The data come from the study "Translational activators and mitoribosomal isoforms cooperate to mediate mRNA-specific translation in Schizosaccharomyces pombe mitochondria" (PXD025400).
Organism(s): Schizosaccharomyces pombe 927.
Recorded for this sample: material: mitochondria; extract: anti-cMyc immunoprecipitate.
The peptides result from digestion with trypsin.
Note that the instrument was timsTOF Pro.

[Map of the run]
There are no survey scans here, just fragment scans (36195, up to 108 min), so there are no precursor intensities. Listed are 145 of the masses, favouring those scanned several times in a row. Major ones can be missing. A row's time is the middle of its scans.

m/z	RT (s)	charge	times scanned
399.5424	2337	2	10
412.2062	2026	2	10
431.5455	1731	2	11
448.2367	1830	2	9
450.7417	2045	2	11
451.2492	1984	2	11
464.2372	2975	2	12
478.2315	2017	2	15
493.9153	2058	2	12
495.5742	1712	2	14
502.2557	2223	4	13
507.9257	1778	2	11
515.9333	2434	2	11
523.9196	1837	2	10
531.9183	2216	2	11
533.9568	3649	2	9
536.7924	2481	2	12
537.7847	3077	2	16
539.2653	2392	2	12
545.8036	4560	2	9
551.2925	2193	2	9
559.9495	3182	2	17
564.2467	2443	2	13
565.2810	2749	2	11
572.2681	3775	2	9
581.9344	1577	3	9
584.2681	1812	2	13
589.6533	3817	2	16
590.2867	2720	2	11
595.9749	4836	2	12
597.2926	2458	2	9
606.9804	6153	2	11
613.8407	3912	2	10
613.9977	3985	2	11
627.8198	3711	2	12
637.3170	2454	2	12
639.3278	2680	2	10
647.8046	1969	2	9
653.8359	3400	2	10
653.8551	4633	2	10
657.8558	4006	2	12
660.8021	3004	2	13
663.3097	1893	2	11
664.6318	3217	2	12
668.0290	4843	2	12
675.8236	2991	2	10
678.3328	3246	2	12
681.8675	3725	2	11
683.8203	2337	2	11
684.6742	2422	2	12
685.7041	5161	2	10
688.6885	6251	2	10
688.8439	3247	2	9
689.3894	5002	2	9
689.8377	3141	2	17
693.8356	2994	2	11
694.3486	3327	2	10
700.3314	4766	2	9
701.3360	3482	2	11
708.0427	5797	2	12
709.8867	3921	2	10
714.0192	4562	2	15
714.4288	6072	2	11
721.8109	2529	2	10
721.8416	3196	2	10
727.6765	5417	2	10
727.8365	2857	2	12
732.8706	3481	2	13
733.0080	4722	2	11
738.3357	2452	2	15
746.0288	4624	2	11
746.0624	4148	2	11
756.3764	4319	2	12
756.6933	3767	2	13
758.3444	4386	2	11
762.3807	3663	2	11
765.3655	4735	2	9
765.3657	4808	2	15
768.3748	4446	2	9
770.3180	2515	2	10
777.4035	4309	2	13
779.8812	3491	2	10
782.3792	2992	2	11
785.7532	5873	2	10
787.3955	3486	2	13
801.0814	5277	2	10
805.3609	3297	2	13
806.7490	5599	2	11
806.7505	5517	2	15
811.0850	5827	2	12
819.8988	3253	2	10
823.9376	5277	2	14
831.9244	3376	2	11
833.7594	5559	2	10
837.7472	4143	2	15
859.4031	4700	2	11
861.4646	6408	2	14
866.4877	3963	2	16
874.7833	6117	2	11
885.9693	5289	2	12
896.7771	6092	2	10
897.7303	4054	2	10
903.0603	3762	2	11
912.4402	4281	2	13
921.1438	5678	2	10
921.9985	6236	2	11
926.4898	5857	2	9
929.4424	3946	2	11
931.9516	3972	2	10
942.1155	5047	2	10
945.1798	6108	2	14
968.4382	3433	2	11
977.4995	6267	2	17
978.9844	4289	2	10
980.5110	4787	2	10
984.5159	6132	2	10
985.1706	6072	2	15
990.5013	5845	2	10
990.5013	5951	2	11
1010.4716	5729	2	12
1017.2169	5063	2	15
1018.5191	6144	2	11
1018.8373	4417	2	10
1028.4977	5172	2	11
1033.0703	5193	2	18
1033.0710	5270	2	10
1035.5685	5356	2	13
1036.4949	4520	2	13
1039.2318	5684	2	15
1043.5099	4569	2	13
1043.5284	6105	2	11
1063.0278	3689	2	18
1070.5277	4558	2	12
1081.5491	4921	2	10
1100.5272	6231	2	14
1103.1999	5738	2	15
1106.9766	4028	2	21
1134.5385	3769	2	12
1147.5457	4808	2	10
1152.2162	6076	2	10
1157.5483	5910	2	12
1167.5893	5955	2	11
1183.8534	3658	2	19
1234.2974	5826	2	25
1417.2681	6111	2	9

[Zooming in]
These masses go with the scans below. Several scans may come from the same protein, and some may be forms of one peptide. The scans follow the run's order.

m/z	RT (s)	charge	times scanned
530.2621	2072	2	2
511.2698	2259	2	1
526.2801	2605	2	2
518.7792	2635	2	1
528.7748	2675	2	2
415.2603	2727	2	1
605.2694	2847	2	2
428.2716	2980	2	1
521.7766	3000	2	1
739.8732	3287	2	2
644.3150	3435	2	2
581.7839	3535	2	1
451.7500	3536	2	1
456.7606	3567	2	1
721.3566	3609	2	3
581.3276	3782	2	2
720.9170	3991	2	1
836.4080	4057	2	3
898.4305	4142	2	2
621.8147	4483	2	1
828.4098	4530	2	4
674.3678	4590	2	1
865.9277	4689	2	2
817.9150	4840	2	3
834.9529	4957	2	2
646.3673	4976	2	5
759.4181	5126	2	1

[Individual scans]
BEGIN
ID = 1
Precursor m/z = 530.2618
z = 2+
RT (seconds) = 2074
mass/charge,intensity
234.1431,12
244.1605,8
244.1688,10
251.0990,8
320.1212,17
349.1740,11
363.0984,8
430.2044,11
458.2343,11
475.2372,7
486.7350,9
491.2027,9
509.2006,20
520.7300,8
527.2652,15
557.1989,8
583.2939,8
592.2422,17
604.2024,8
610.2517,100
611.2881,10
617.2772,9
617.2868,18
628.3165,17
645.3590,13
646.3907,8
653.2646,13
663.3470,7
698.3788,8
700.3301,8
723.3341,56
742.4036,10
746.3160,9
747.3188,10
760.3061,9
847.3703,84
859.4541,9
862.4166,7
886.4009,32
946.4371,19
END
Top hit: LVTEDEEPK
Chance of being right: 99%
Lower-ranked matches: none
Source protein: Acetyl-CoA acetyltransferase (erg10, Q9UQW6)
Ion assignments:
mz,ion
847.3703,y7+
946.4371,y8+
244.1688,y2+
746.3160,y6+
617.2772,y5+
Further peaks fit a co-eluting peptide: SSYITC(cam)DSK, charge 2, m/z 530.73; its peaks: y2+ 234.1431, y3+ 349.1740, y4+ 509.2006, y5+ 610.2517, y6+ 723.3341, y7+ 886.4009

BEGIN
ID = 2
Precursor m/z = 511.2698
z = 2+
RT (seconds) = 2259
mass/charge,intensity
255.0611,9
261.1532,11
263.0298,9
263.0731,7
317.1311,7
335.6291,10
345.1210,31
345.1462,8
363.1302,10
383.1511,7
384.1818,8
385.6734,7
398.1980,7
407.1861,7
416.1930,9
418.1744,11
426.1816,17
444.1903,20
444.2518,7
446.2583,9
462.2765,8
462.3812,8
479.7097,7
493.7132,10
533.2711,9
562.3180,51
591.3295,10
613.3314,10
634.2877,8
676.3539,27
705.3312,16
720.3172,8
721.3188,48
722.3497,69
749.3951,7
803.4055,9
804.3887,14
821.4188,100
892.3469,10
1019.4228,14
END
Top hit: SIVC(cam)TTVNK
Chance of being right: 99%
Lower-ranked matches: none
Source protein: Acetyl-CoA acetyltransferase (erg10, Q9UQW6)
Ion assignments:
mz,ion
821.4188,y7+
722.3497,y6+
562.3180,y5+
345.1210,int(C(cam)TT-H2O)
705.3312,y6-NH3+
804.3887,y7-NH3+
261.1532,y2+
363.1302,int(C(cam)TT)
803.4055,y7-H2O+
444.2518,y4-NH3+

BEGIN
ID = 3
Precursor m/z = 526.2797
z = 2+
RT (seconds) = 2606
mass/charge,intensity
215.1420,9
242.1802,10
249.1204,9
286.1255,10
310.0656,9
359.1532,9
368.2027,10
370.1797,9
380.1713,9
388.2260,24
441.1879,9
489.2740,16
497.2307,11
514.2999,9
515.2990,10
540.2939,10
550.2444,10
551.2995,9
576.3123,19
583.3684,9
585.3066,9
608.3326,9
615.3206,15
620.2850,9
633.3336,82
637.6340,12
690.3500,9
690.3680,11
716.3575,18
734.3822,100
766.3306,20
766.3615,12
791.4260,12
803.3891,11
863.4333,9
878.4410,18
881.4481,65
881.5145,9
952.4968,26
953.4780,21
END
Top hit: VAFTGSTGVGR
Chance of being right: 99%
Lower-ranked matches: none
Source protein: Putative aldehyde dehydrogenase-like protein C9E9.09c (SPAC9E9.09c, O14293)
Ion assignments:
mz,ion
734.3822,y8+
633.3336,y7+
881.4481,y9+
952.4968,y10+
388.2260,y4+
576.3123,y6+
716.3575,y8-H2O+
489.2740,y5+
615.3206,y7-H2O+
863.4333,y9-H2O+

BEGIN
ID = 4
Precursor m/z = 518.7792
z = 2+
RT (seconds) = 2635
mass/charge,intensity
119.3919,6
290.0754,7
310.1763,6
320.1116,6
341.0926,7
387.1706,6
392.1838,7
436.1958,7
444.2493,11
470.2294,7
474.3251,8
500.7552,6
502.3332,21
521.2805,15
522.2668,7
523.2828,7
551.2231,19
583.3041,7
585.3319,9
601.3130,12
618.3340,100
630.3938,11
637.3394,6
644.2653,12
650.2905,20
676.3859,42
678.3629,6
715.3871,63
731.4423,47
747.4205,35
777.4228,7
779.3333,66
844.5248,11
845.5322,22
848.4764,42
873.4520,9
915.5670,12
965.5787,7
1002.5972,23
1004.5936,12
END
Top hit: STTASDILTK
Chance of being right: 90%
Lower-ranked matches: none
Source protein: Putative thiosulfate sulfurtransferase, mitochondrial (SPAC4H3.07c, Q10215)
Ion assignments:
mz,ion
676.3859,y6+
848.4764,y8+
747.4205,y7+
474.3251,y4+

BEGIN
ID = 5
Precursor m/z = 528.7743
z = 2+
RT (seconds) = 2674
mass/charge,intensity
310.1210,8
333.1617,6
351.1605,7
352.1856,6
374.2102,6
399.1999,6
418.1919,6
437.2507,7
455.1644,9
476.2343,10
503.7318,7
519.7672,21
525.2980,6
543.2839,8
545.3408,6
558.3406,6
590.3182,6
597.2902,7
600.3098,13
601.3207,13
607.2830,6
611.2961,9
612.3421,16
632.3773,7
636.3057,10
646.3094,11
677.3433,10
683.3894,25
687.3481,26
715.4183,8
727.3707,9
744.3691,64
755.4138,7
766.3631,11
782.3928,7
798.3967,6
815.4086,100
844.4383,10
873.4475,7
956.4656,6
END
Top hit: QIAGSYVYR
Chance of being right: 99%
Lower-ranked matches: none
Source protein: Probable secretory pathway GDP dissociation inhibitor 1 (gdi1, Q10305)
Ion assignments:
mz,ion
815.4086,y7+
744.3691,y6+
687.3481,y5+
519.7672,precursor-H2O++
600.3098,y4+
437.2507,y3+
399.1999,y7-H2O++

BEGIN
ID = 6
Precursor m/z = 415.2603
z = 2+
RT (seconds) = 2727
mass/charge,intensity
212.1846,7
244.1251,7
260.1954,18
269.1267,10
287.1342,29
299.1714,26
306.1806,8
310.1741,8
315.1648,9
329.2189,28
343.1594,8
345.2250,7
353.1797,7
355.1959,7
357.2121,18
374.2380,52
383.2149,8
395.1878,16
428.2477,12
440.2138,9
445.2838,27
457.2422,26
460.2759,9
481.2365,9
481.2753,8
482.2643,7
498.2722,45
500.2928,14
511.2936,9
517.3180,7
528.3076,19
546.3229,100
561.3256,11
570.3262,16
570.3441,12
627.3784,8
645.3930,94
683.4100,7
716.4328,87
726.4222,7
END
Top hit: IAVTANLK
Chance of being right: 99%
Lower-ranked matches: none
Source protein: UPF0644 protein PB2B4.06 (SPAPB2B4.06, Q9HDW5)
Ion assignments:
mz,ion
546.3229,y5+
645.3930,y6+
716.4328,y7+
374.2380,y3+
287.1342,int(TAN)
445.2838,y4+
299.1714,int(ANL)
528.3076,y5-H2O+
357.2121,y3-NH3+
260.1954,y2+
570.3262,b6+
428.2477,y4-NH3+
269.1267,int(TAN-H2O)
627.3784,y6-H2O+
683.4100,b7+

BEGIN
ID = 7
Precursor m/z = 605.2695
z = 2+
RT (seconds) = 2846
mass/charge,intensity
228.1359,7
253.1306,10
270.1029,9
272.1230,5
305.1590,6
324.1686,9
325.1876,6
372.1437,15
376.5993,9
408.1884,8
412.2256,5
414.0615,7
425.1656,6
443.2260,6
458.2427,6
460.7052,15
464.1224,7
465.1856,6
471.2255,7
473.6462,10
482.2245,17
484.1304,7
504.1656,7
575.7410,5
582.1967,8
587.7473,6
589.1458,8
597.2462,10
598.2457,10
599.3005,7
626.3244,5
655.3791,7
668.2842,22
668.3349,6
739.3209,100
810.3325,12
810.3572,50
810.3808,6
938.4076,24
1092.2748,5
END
Top hit: GDVQAAADC(cam)FR
Chance of being right: 99%
Lower-ranked matches: none
Source protein: Putative aldehyde dehydrogenase-like protein C9E9.09c (SPAC9E9.09c, O14293)
Ion assignments:
mz,ion
739.3209,y6+
810.3572,y7+
938.4076,y8+
668.2842,y5+
482.2245,y3+
460.7052,y8-H2O++
597.2462,y4+
228.1359,int(VQ)
471.2255,b5+
465.1856,y3-NH3+
305.1590,y2-NH3+
443.2260,a5+
272.1230,b3+

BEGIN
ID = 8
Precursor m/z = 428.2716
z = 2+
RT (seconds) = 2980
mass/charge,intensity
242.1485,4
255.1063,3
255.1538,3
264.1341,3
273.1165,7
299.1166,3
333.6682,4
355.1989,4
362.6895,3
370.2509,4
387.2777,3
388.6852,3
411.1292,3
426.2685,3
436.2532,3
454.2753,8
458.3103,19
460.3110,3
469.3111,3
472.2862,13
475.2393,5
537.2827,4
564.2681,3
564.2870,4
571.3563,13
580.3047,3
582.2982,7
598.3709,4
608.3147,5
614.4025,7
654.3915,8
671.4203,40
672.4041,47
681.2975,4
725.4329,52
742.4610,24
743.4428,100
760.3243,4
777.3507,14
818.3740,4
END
Top hit: LQNILVR
Chance of being right: 85%
Lower-ranked matches: another sequence or form (15%)
Source protein: Conserved oligomeric Golgi complex subunit 1 (cog1, Q9UTL1)
Ion assignments:
mz,ion
725.4329,y6-NH3+
742.4610,y6+
614.4025,y5+
370.2509,y3-NH3+
242.1485,b2+
387.2777,y3+

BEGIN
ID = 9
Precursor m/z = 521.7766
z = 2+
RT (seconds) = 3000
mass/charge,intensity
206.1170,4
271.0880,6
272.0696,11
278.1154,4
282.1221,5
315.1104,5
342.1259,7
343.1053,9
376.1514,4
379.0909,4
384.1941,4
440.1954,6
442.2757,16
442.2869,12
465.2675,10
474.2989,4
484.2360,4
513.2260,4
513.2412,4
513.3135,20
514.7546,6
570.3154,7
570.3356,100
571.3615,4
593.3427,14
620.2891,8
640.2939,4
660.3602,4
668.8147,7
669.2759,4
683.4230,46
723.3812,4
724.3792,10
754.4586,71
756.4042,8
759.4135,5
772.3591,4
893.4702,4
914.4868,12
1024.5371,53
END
Top hit: QC(cam)ALGAGLPR
Chance of being right: 99%
Lower-ranked matches: none
Source protein: Acetyl-CoA acetyltransferase (erg10, Q9UQW6)
Ion assignments:
mz,ion
570.3356,y6+
754.4586,y8+
683.4230,y7+
513.3135,y5+
442.2757,y4+
914.4868,y9+
272.0696,b2-NH3+
343.1053,b3-NH3+
342.1259,b3-H2O+
271.0880,b2-H2O+
640.2939,b7-H2O+

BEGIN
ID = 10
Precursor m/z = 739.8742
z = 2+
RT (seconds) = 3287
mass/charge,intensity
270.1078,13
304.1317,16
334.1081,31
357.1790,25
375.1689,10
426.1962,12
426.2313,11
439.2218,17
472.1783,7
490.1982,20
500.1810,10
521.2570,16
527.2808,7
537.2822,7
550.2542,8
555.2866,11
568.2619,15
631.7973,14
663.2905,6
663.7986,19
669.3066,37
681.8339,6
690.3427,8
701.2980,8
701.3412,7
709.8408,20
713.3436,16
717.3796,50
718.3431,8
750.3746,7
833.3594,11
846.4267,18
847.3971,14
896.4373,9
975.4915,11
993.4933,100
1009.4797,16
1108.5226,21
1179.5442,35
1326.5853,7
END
Top hit: VQEIYEPVTDGTK
Chance of being right: 99%
Lower-ranked matches: none
Source protein: Probable secretory pathway GDP dissociation inhibitor 1 (gdi1, Q10305)
Ion assignments:
mz,ion
717.3796,y7+
357.1790,b3+
846.4267,y8+
521.2570,y5+
1009.4797,y9+
690.3427,y12++
681.8339,y12-NH3++

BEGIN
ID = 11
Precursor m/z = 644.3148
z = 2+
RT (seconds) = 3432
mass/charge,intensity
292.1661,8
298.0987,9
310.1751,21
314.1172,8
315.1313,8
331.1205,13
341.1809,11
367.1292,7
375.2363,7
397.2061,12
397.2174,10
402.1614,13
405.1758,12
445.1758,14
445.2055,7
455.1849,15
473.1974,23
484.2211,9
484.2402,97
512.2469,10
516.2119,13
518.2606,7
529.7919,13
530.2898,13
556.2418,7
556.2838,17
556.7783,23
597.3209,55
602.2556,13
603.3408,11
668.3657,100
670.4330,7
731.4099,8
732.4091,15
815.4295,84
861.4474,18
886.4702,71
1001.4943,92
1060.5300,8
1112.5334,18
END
Top hit: ASQDAFAISSYK
Chance of being right: 99%
Lower-ranked matches: none
Source protein: Acetyl-CoA acetyltransferase (erg10, Q9UQW6)
Ion assignments:
mz,ion
668.3657,y6+
484.2402,y4+
1001.4943,y9+
815.4295,y7+
886.4702,y8+
597.3209,y5+
473.1974,b5+
310.1751,y2+
1112.5334,y10-NH3+
556.2838,y10-H2O++
455.1849,b5-H2O+
402.1614,b4+
602.2556,b6-H2O+
405.1758,int(DAFA)
397.2061,y3+
315.1313,int(QDA)
292.1661,y2-H2O+
445.2055,a5+

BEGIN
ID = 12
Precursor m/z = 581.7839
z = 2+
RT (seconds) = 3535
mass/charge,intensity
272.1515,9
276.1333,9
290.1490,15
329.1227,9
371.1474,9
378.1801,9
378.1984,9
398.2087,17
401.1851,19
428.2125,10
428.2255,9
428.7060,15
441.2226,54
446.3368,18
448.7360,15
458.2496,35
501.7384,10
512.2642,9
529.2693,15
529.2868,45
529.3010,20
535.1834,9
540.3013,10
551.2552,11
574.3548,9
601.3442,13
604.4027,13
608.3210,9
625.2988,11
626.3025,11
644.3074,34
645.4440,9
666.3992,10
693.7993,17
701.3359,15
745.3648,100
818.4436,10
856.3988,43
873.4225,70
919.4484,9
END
Top hit: AAFQTDAPWR
Chance of being right: 99%
Lower-ranked matches: none
Source protein: Putative aldehyde dehydrogenase-like protein C9E9.09c (SPAC9E9.09c, O14293)
Ion assignments:
mz,ion
745.3648,y6+
873.4225,y7+
441.2226,y3-NH3+
529.2868,y4+
856.3988,y7-NH3+
458.2496,y3+
644.3074,y5+
401.1851,b4-NH3+
290.1490,b3+
428.7060,y7-NH3++
626.3025,y5-H2O+
428.2125,y7-H2O++
501.7384,y8-H2O++
512.2642,y4-NH3+
276.1333,int(FQ)

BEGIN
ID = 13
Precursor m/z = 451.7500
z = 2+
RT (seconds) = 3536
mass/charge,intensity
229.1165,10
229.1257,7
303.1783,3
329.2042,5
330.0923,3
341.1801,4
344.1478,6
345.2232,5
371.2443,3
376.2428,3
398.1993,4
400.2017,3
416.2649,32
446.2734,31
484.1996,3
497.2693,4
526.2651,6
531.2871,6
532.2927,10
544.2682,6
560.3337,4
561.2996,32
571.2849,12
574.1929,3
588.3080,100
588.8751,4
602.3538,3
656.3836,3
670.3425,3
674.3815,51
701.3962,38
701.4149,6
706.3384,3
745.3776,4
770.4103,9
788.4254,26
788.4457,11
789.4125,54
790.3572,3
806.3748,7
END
Top hit: LDLDTGLR
Chance of being right: 99%
Lower-ranked matches: none
Source protein: Uncharacterized amino-acid permease P7G5.06 (SPAP7G5.06, Q9P768)
Ion assignments:
mz,ion
789.4125,y7+
674.3815,y6+
561.2996,y5+
446.2734,y4+
229.1165,b2+
544.2682,y5-NH3+
344.1478,int(DLD)
345.2232,y3+
656.3836,y6-H2O+

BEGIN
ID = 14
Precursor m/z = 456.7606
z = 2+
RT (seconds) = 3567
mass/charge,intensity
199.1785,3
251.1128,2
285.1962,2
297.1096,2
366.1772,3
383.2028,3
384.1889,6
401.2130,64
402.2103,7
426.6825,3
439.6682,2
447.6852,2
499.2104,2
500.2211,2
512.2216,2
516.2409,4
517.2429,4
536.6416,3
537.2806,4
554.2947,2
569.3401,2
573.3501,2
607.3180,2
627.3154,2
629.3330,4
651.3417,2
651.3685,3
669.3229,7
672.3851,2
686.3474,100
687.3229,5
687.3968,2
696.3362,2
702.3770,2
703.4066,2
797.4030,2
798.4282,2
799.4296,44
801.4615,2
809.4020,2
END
Top hit: ILGLDPER
Chance of being right: 99%
Lower-ranked matches: none
Source protein: Acetyl-CoA acetyltransferase (erg10, Q9UQW6)
Ion assignments:
mz,ion
686.3474,y6+
401.2130,y3+
799.4296,y7+
669.3229,y6-NH3+
384.1889,y3-NH3+
516.2409,y4+
383.2028,y3-H2O+
199.1785,a2+
499.2104,y4-NH3+

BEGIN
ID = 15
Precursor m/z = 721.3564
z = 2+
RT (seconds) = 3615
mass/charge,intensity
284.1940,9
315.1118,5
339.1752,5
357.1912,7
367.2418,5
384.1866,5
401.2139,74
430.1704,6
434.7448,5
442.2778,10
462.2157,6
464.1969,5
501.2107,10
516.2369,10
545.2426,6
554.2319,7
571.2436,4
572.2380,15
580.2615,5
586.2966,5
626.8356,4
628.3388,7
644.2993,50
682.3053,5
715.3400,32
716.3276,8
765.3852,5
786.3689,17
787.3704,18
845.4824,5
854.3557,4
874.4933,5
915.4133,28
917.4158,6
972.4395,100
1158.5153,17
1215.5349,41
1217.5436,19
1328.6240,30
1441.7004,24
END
Top hit: IIGWGEAAQDPER
Chance of being right: 99%
Lower-ranked matches: none
Source protein: Acetyl-CoA acetyltransferase (erg10, Q9UQW6)
Ion assignments:
mz,ion
972.4395,y9+
401.2139,y3+
644.2993,y5+
1215.5349,y11+
715.3400,y6+
1328.6240,y12+
915.4133,y8+
1441.7004,precursor+
787.3704,y7+ isotope
786.3689,y7+
1158.5153,y10+
516.2369,y4+
284.1940,b3+
357.1912,int(IGW)
430.1704,int(GWGE)
384.1866,y3-NH3+
571.2436,y10-NH3++

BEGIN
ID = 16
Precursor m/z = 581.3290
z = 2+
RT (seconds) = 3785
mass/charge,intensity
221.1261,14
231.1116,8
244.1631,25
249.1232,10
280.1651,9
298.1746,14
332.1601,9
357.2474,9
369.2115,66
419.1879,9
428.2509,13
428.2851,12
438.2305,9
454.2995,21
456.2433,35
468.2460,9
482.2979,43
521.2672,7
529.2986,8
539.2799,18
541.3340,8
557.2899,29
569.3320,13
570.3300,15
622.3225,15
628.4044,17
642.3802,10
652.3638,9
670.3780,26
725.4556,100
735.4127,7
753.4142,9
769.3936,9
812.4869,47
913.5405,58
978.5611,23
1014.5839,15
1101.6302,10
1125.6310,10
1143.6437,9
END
Top hit: FTTSPSLAIPK
Chance of being right: 99%
Lower-ranked matches: none
Source protein: Acetyl-CoA acetyltransferase (erg10, Q9UQW6)
Ion assignments:
mz,ion
725.4556,y7+
369.2115,int(PSLA)
913.5405,y9+
812.4869,y8+
482.2979,int(PSLAI)
244.1631,y2+
628.4044,y6+
1014.5839,y10+
221.1261,a2+
298.1746,int(PSL)
428.2851,y4+
249.1232,b2+
357.2474,y3+
419.1879,b4-H2O+
280.1651,int(PSL-H2O)
332.1601,b3-H2O+
231.1116,b2-H2O+

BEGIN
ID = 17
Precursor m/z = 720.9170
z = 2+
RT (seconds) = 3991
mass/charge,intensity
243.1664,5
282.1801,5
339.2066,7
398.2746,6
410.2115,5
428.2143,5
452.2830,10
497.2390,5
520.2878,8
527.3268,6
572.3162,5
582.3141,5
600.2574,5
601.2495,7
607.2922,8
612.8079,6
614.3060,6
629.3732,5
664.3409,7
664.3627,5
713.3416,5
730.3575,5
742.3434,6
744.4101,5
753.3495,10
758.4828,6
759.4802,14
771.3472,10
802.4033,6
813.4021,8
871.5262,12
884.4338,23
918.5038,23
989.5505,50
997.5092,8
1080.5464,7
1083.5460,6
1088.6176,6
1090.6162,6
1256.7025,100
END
Top hit: IAPAVAC(cam)GNTIILK
Chance of being right: 99%
Lower-ranked matches: none
Source protein: Putative aldehyde dehydrogenase-like protein C9E9.09c (SPAC9E9.09c, O14293)
Ion assignments:
mz,ion
1256.7025,y12+
989.5505,y9+
918.5038,y8+
452.2830,b5+
758.4828,y7+
1088.6176,y10+
664.3627,y13++
243.1664,y2-NH3+
282.1801,b3+

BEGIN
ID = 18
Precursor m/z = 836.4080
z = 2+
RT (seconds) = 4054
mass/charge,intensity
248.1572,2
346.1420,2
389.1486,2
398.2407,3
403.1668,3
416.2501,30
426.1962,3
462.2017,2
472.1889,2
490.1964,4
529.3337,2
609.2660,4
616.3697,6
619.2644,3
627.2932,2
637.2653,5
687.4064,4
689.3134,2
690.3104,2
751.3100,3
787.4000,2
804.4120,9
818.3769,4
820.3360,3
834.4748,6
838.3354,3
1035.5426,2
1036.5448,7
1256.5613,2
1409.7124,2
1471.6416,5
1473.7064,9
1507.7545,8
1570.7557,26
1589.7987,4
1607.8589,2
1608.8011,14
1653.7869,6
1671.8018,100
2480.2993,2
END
Top hit: TPM(ox)GSFGGSFASLPATK
Chance of being right: 99%
Lower-ranked matches: none
Source protein: Acetyl-CoA acetyltransferase (erg10, Q9UQW6)
Ion assignments:
mz,ion
1671.8018,precursor+
416.2501,y4+
1570.7557,y16+
804.4120,precursor-CH4SO++
1473.7064,y15+
616.3697,y6+
834.4748,y8+
637.2653,b6+
609.2660,a6+
687.4064,y7+
490.1964,b5+
403.1668,b4+
619.2644,b6-H2O+
398.2407,y4-H2O+
751.3100,b8+
838.3354,b9+
426.1962,b5-CH4SO+
820.3360,b9-H2O+
529.3337,y5+
346.1420,b3+
1035.5426,y11+
248.1572,y2+
462.2017,a5+
1409.7124,y15-CH4SO+
389.1486,int(PM(ox)GS)
472.1889,b5-H2O+
1256.5613,b13+

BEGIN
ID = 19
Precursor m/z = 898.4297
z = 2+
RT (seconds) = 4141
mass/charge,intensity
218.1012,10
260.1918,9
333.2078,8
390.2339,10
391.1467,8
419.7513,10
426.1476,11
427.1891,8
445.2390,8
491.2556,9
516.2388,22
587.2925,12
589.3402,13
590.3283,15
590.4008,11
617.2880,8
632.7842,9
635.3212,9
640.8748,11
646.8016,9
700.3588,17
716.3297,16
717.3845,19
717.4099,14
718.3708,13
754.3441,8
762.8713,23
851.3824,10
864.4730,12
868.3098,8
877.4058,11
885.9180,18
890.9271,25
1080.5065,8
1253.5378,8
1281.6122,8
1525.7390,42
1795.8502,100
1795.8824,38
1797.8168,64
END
Top hit: VGDPFAEDTFQGAQVSK
Chance of being right: 99%
Lower-ranked matches: none
Source protein: Putative aldehyde dehydrogenase-like protein C9E9.09c (SPAC9E9.09c, O14293)
Ion assignments:
mz,ion
1795.8502,precursor+
762.8713,y14++
516.2388,b5+
717.3845,y7+
700.3588,y7-NH3+
716.3297,b7+
589.3402,y6+
587.2925,b6+
864.4730,y8+
754.3441,y14-NH3++
333.2078,y3+

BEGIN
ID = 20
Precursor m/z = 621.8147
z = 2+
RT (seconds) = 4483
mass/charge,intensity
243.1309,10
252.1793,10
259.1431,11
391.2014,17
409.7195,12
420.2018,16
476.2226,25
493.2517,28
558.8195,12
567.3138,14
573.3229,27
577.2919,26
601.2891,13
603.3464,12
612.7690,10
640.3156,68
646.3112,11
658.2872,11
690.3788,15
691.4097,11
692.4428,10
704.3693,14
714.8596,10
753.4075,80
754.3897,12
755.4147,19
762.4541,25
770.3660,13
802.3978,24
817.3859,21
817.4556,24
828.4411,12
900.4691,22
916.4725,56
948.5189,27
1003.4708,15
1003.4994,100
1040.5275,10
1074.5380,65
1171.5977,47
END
Top hit: APASYLFNGFR
Chance of being right: 99%
Lower-ranked matches: none
Source protein: UPF0644 protein PB2B4.06 (SPAPB2B4.06, Q9HDW5)
Ion assignments:
mz,ion
1003.4994,y8+
753.4075,y6+
640.3156,y5+
1074.5380,y9+
916.4725,y7+
1171.5977,y10+
493.2517,y4+
577.2919,y10-H2O++
476.2226,y4-NH3+

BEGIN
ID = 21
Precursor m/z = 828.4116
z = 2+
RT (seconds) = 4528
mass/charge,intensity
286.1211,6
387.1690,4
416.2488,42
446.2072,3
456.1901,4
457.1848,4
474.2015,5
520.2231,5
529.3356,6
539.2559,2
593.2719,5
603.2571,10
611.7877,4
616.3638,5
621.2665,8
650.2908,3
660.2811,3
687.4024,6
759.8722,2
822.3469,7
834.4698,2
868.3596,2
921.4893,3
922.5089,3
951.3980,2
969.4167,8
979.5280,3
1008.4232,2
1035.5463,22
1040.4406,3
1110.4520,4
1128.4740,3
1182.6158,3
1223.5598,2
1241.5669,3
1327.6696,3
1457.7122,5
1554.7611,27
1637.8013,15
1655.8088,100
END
Relative to scan 18, the neutral mass is about 15.99 Da lighter. The peaks in common include scan 18's y4+, y5+, y6+, y7+, y8+ and y11+. Shifted by that mass: scan 18's b4+ to 387.1690, b5+ to 474.2015, b6+ to 621.2665, b9+ to 822.3469, y15+ to 1457.7122.
Top hit: TPMGSFGGSFASLPATK
Chance of being right: 99%
Lower-ranked matches: none
Source protein: Acetyl-CoA acetyltransferase (erg10, Q9UQW6)
Ion assignments:
mz,ion
1655.8088,precursor+
416.2488,y4+
1554.7611,y16+
1035.5463,y11+
603.2571,b6-H2O+
621.2665,b6+
969.4167,b10+
822.3469,b9+
286.1211,int(PMG)
687.4024,y7+
529.3356,y5+
474.2015,b5+
1457.7122,y15+
616.3638,y6+
520.2231,int(PMGSF)
593.2719,a6+
387.1690,b4+
456.1901,b5-H2O+
660.2811,b7-H2O+
921.4893,y9+
1040.4406,b11+
446.2072,a5+
1182.6158,y12+
951.3980,b10-H2O+
834.4698,y8+

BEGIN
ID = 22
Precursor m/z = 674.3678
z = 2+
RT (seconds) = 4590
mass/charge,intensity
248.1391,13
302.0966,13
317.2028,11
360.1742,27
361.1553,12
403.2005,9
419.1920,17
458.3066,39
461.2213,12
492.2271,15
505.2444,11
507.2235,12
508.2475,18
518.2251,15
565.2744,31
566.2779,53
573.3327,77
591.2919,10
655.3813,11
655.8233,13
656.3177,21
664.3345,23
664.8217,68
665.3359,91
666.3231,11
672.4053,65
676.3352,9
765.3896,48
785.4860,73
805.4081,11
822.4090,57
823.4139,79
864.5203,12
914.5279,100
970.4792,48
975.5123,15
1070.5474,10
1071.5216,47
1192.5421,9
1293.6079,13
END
Top hit: YGNVELVDGLLR
Chance of being right: 90%
Lower-ranked matches: none
Source protein: Acetyl-CoA acetyltransferase (erg10, Q9UQW6)
Ion assignments:
mz,ion
914.5279,y8+
573.3327,y5+
785.4860,y7+
672.4053,y6+
458.3066,y4+
655.3813,y6-NH3+
676.3352,b6+
Further peaks fit a co-eluting peptide: QFTFGTVGFDAR, charge 2, m/z 673.33; its peaks: y4+ 508.2475, y5+ 565.2744, y7+ 765.3896, y8+ 822.4090

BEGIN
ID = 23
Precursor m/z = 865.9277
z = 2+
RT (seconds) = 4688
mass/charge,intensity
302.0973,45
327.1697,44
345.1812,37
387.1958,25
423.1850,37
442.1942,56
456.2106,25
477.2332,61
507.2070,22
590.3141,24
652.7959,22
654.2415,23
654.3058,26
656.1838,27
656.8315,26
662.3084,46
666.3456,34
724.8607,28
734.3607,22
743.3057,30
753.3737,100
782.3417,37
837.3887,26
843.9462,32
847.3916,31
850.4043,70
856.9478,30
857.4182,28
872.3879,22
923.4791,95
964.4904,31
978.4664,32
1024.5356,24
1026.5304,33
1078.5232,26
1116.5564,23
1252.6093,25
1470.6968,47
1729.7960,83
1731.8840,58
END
Top hit: ELTDFTTGIYINESK
Chance of being right: 90%
Lower-ranked matches: none
Source protein: Conserved oligomeric Golgi complex subunit 1 (cog1, Q9UTL1)
Ion assignments:
mz,ion
753.3737,y6+
923.4791,y8+
477.2332,y4+
1470.6968,y13-H2O+
345.1812,y3-H2O+
978.4664,b9+
847.3916,b8-H2O+
857.4182,precursor-NH3++
1024.5356,y9+
590.3141,y5+

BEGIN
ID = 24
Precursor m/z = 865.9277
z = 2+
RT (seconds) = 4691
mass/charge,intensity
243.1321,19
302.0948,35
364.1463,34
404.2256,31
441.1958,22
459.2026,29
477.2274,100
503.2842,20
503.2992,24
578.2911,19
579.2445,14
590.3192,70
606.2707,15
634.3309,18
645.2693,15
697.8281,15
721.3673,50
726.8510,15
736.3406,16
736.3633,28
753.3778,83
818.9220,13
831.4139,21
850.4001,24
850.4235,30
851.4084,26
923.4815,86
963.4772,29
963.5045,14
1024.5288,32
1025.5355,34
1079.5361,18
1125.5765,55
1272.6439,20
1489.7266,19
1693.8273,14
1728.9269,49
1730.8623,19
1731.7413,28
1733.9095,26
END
The same precursor as scan 23 and at about the same time. Recurring here: that scan's y4+, y5+, y6+, y8+ and y9+.
Top hit: ELTDFTTGIYINESK
Chance of being right: 99%
Lower-ranked matches: none
Source protein: Conserved oligomeric Golgi complex subunit 1 (cog1, Q9UTL1)
Ion assignments:
mz,ion
477.2274,y4+
923.4815,y8+
753.3778,y6+
590.3192,y5+
1125.5765,y10+
1025.5355,y9+ isotope
1024.5288,y9+
459.2026,b4+
441.1958,b4-H2O+
1272.6439,y11+
243.1321,b2+
736.3406,y6-NH3+
606.2707,b5+

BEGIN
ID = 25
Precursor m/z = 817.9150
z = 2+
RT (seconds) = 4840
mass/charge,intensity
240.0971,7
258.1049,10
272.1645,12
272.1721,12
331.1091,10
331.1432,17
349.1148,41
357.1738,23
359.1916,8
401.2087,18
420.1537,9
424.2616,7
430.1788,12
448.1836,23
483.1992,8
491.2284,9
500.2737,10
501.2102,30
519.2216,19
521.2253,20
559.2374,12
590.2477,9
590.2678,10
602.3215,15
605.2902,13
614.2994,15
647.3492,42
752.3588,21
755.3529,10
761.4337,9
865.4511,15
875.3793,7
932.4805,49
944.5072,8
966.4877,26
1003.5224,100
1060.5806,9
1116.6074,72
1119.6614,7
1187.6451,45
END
Top hit: STC(cam)VAIADGLFVEPR
Chance of being right: 99%
Lower-ranked matches: none
Source protein: UPF0644 protein PB2B4.06 (SPAPB2B4.06, Q9HDW5)
Ion assignments:
mz,ion
1003.5224,y9+
1116.6074,y10+
932.4805,y8+
1187.6451,y11+
647.3492,y5+
349.1148,b3+
501.2102,b5-H2O+
448.1836,b4+
357.1738,int(IADG)
519.2216,b5+
401.2087,y3+
331.1432,int(C(cam)VA)
614.2994,b6-H2O+
272.1721,y2+
430.1788,b4-H2O+
331.1091,b3-H2O+
500.2737,y4+
491.2284,a5+
875.3793,b9+

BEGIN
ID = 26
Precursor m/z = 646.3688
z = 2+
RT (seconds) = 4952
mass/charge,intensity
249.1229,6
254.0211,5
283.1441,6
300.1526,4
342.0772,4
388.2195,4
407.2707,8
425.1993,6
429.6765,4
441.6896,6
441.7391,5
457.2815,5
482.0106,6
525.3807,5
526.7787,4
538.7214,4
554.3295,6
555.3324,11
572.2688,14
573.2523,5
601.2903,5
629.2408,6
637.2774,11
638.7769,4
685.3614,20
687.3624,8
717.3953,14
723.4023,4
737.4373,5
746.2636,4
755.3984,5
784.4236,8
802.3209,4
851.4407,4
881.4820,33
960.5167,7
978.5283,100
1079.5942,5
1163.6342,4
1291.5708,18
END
Top hit: ITVPPVIFYDK
Chance of being right: 99%
Lower-ranked matches: none
Source protein: UPF0644 protein PB2B4.06 (SPAPB2B4.06, Q9HDW5)
Ion assignments:
mz,ion
978.5283,y8+
881.4820,y7+
685.3614,y5+
717.3953,int(PPVIFY)
572.2688,y4+
784.4236,y6+
960.5167,y8-H2O+
425.1993,y3+
554.3295,int(PPVIF)
457.2815,int(PVIF)

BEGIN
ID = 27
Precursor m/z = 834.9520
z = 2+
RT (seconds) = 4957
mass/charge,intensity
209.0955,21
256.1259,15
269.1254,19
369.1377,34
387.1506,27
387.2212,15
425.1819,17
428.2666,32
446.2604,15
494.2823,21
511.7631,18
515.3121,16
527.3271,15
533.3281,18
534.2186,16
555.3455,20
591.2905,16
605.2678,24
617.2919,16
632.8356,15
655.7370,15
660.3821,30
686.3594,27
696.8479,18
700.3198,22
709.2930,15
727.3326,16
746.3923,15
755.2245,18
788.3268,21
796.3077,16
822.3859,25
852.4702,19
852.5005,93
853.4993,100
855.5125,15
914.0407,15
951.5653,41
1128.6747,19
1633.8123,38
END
Top hit: AFEQEIVPVEVPVGR
Chance of being right: 90%
Lower-ranked matches: none
Source protein: Acetyl-CoA acetyltransferase (erg10, Q9UQW6)
Ion assignments:
mz,ion
853.4993,y8+ isotope
852.5005,y8+
951.5653,y9+
428.2666,y4+
605.2678,b5+
700.3198,b6-H2O+
527.3271,y5+

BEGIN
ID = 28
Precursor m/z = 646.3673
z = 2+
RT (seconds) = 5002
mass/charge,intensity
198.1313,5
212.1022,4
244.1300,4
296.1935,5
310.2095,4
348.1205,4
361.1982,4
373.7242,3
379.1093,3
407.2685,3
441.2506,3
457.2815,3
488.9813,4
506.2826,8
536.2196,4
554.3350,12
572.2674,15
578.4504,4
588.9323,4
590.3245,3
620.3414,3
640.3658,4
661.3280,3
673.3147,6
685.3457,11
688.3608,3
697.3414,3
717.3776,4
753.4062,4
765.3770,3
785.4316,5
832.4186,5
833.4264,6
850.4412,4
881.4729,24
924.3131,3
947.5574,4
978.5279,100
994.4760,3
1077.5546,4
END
The same precursor as scan 26. The peaks in common include that scan's y4+, y5+, y7+ and y8+.
Top hit: ITVPPVIFYDK
Chance of being right: 90%
Lower-ranked matches: none
Source protein: UPF0644 protein PB2B4.06 (SPAPB2B4.06, Q9HDW5)
Ion assignments:
mz,ion
978.5279,y8+
881.4729,y7+
572.2674,y4+
554.3350,int(PPVIF)
685.3457,y5+
296.1935,b3-H2O+
310.2095,int(PVI)
244.1300,y2-H2O+
457.2815,int(PVIF)
620.3414,int(PVIFY)

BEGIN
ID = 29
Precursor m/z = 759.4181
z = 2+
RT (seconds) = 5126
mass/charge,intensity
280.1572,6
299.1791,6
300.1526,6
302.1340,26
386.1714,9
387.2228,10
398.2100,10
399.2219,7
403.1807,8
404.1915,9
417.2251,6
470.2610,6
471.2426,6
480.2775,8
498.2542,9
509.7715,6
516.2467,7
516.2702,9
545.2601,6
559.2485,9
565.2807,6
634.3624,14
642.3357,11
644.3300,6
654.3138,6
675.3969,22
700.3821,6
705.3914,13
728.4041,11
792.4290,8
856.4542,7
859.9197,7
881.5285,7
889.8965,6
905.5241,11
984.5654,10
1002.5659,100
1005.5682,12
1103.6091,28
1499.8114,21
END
Top hit: TAELTPLSALC(cam)LTK
Chance of being right: 99%
Lower-ranked matches: none
Source protein: Putative aldehyde dehydrogenase-like protein C9E9.09c (SPAC9E9.09c, O14293)
Ion assignments:
mz,ion
1002.5659,y9+
1103.6091,y10+
302.1340,b3+
634.3624,y5+
705.3914,y6+
905.5241,y8+
984.5654,y9-H2O+
516.2702,b5+
498.2542,b5-H2O+
792.4290,y7+
399.2219,int(TPLS)
700.3821,y13-NH3++

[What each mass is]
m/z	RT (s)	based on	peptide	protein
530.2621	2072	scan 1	LVTEDEEPK	erg10
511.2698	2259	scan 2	SIVC(cam)TTVNK	erg10
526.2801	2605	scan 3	VAFTGSTGVGR	SPAC9E9.09c
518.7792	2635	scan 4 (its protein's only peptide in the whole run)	STTASDILTK	SPAC4H3.07c (rests on one peptide)
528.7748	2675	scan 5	QIAGSYVYR	gdi1
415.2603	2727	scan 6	IAVTANLK	SPAPB2B4.06
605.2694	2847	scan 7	GDVQAAADC(cam)FR	SPAC9E9.09c
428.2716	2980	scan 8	LQNILVR	cog1
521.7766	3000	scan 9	QC(cam)ALGAGLPR	erg10
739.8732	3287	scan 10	VQEIYEPVTDGTK	gdi1
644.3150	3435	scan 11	ASQDAFAISSYK	erg10
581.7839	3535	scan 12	AAFQTDAPWR	SPAC9E9.09c
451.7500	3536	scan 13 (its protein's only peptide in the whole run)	LDLDTGLR	SPAP7G5.06 (rests on one peptide)
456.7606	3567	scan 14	ILGLDPER	erg10
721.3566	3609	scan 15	IIGWGEAAQDPER	erg10
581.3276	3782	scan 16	FTTSPSLAIPK	erg10
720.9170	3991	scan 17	IAPAVAC(cam)GNTIILK	SPAC9E9.09c
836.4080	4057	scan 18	TPM(ox)GSFGGSFASLPATK	erg10
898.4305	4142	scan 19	VGDPFAEDTFQGAQVSK	SPAC9E9.09c
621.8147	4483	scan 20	APASYLFNGFR	SPAPB2B4.06
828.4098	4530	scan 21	TPMGSFGGSFASLPATK	erg10
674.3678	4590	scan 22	YGNVELVDGLLR	erg10
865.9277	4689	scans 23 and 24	ELTDFTTGIYINESK	cog1
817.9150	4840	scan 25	STC(cam)VAIADGLFVEPR	SPAPB2B4.06
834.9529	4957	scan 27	AFEQEIVPVEVPVGR	erg10
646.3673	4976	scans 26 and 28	ITVPPVIFYDK	SPAPB2B4.06
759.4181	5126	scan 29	TAELTPLSALC(cam)LTK	SPAC9E9.09c

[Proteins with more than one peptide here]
- Scans 1, 2, 9, 11, 14, 15, 16, 18, 21, 22 and 27: 10 peptides of Acetyl-CoA acetyltransferase (erg10, Q9UQW6). These scans cover residues 14-30, 70-88, 136-147, 175-186, 196-210, 216-224, 278-301 and 332-339 of its 395 residues.
- Scans 3, 7, 12, 17, 19 and 29: 6 peptides of Putative aldehyde dehydrogenase-like protein C9E9.09c (SPAC9E9.09c, O14293). These scans cover residues 71-80, 122-132, 181-208, 243-253 and 333-349 of its 503 residues.
- Scans 5 and 10: 2 peptides of Probable secretory pathway GDP dissociation inhibitor 1 (gdi1, Q10305). These scans cover residues 103-111 and 383-395 of its 440 residues.
- Scans 6, 20, 25, 26 and 28: 4 peptides of UPF0644 protein PB2B4.06 (SPAPB2B4.06, Q9HDW5). These scans cover residues 13-23, 120-130, 177-184 and 228-242 of its 256 residues.
- Scans 8, 23 and 24: 2 peptides of Conserved oligomeric Golgi complex subunit 1 (cog1, Q9UTL1). These scans cover residues 530-551 of its 701 residues.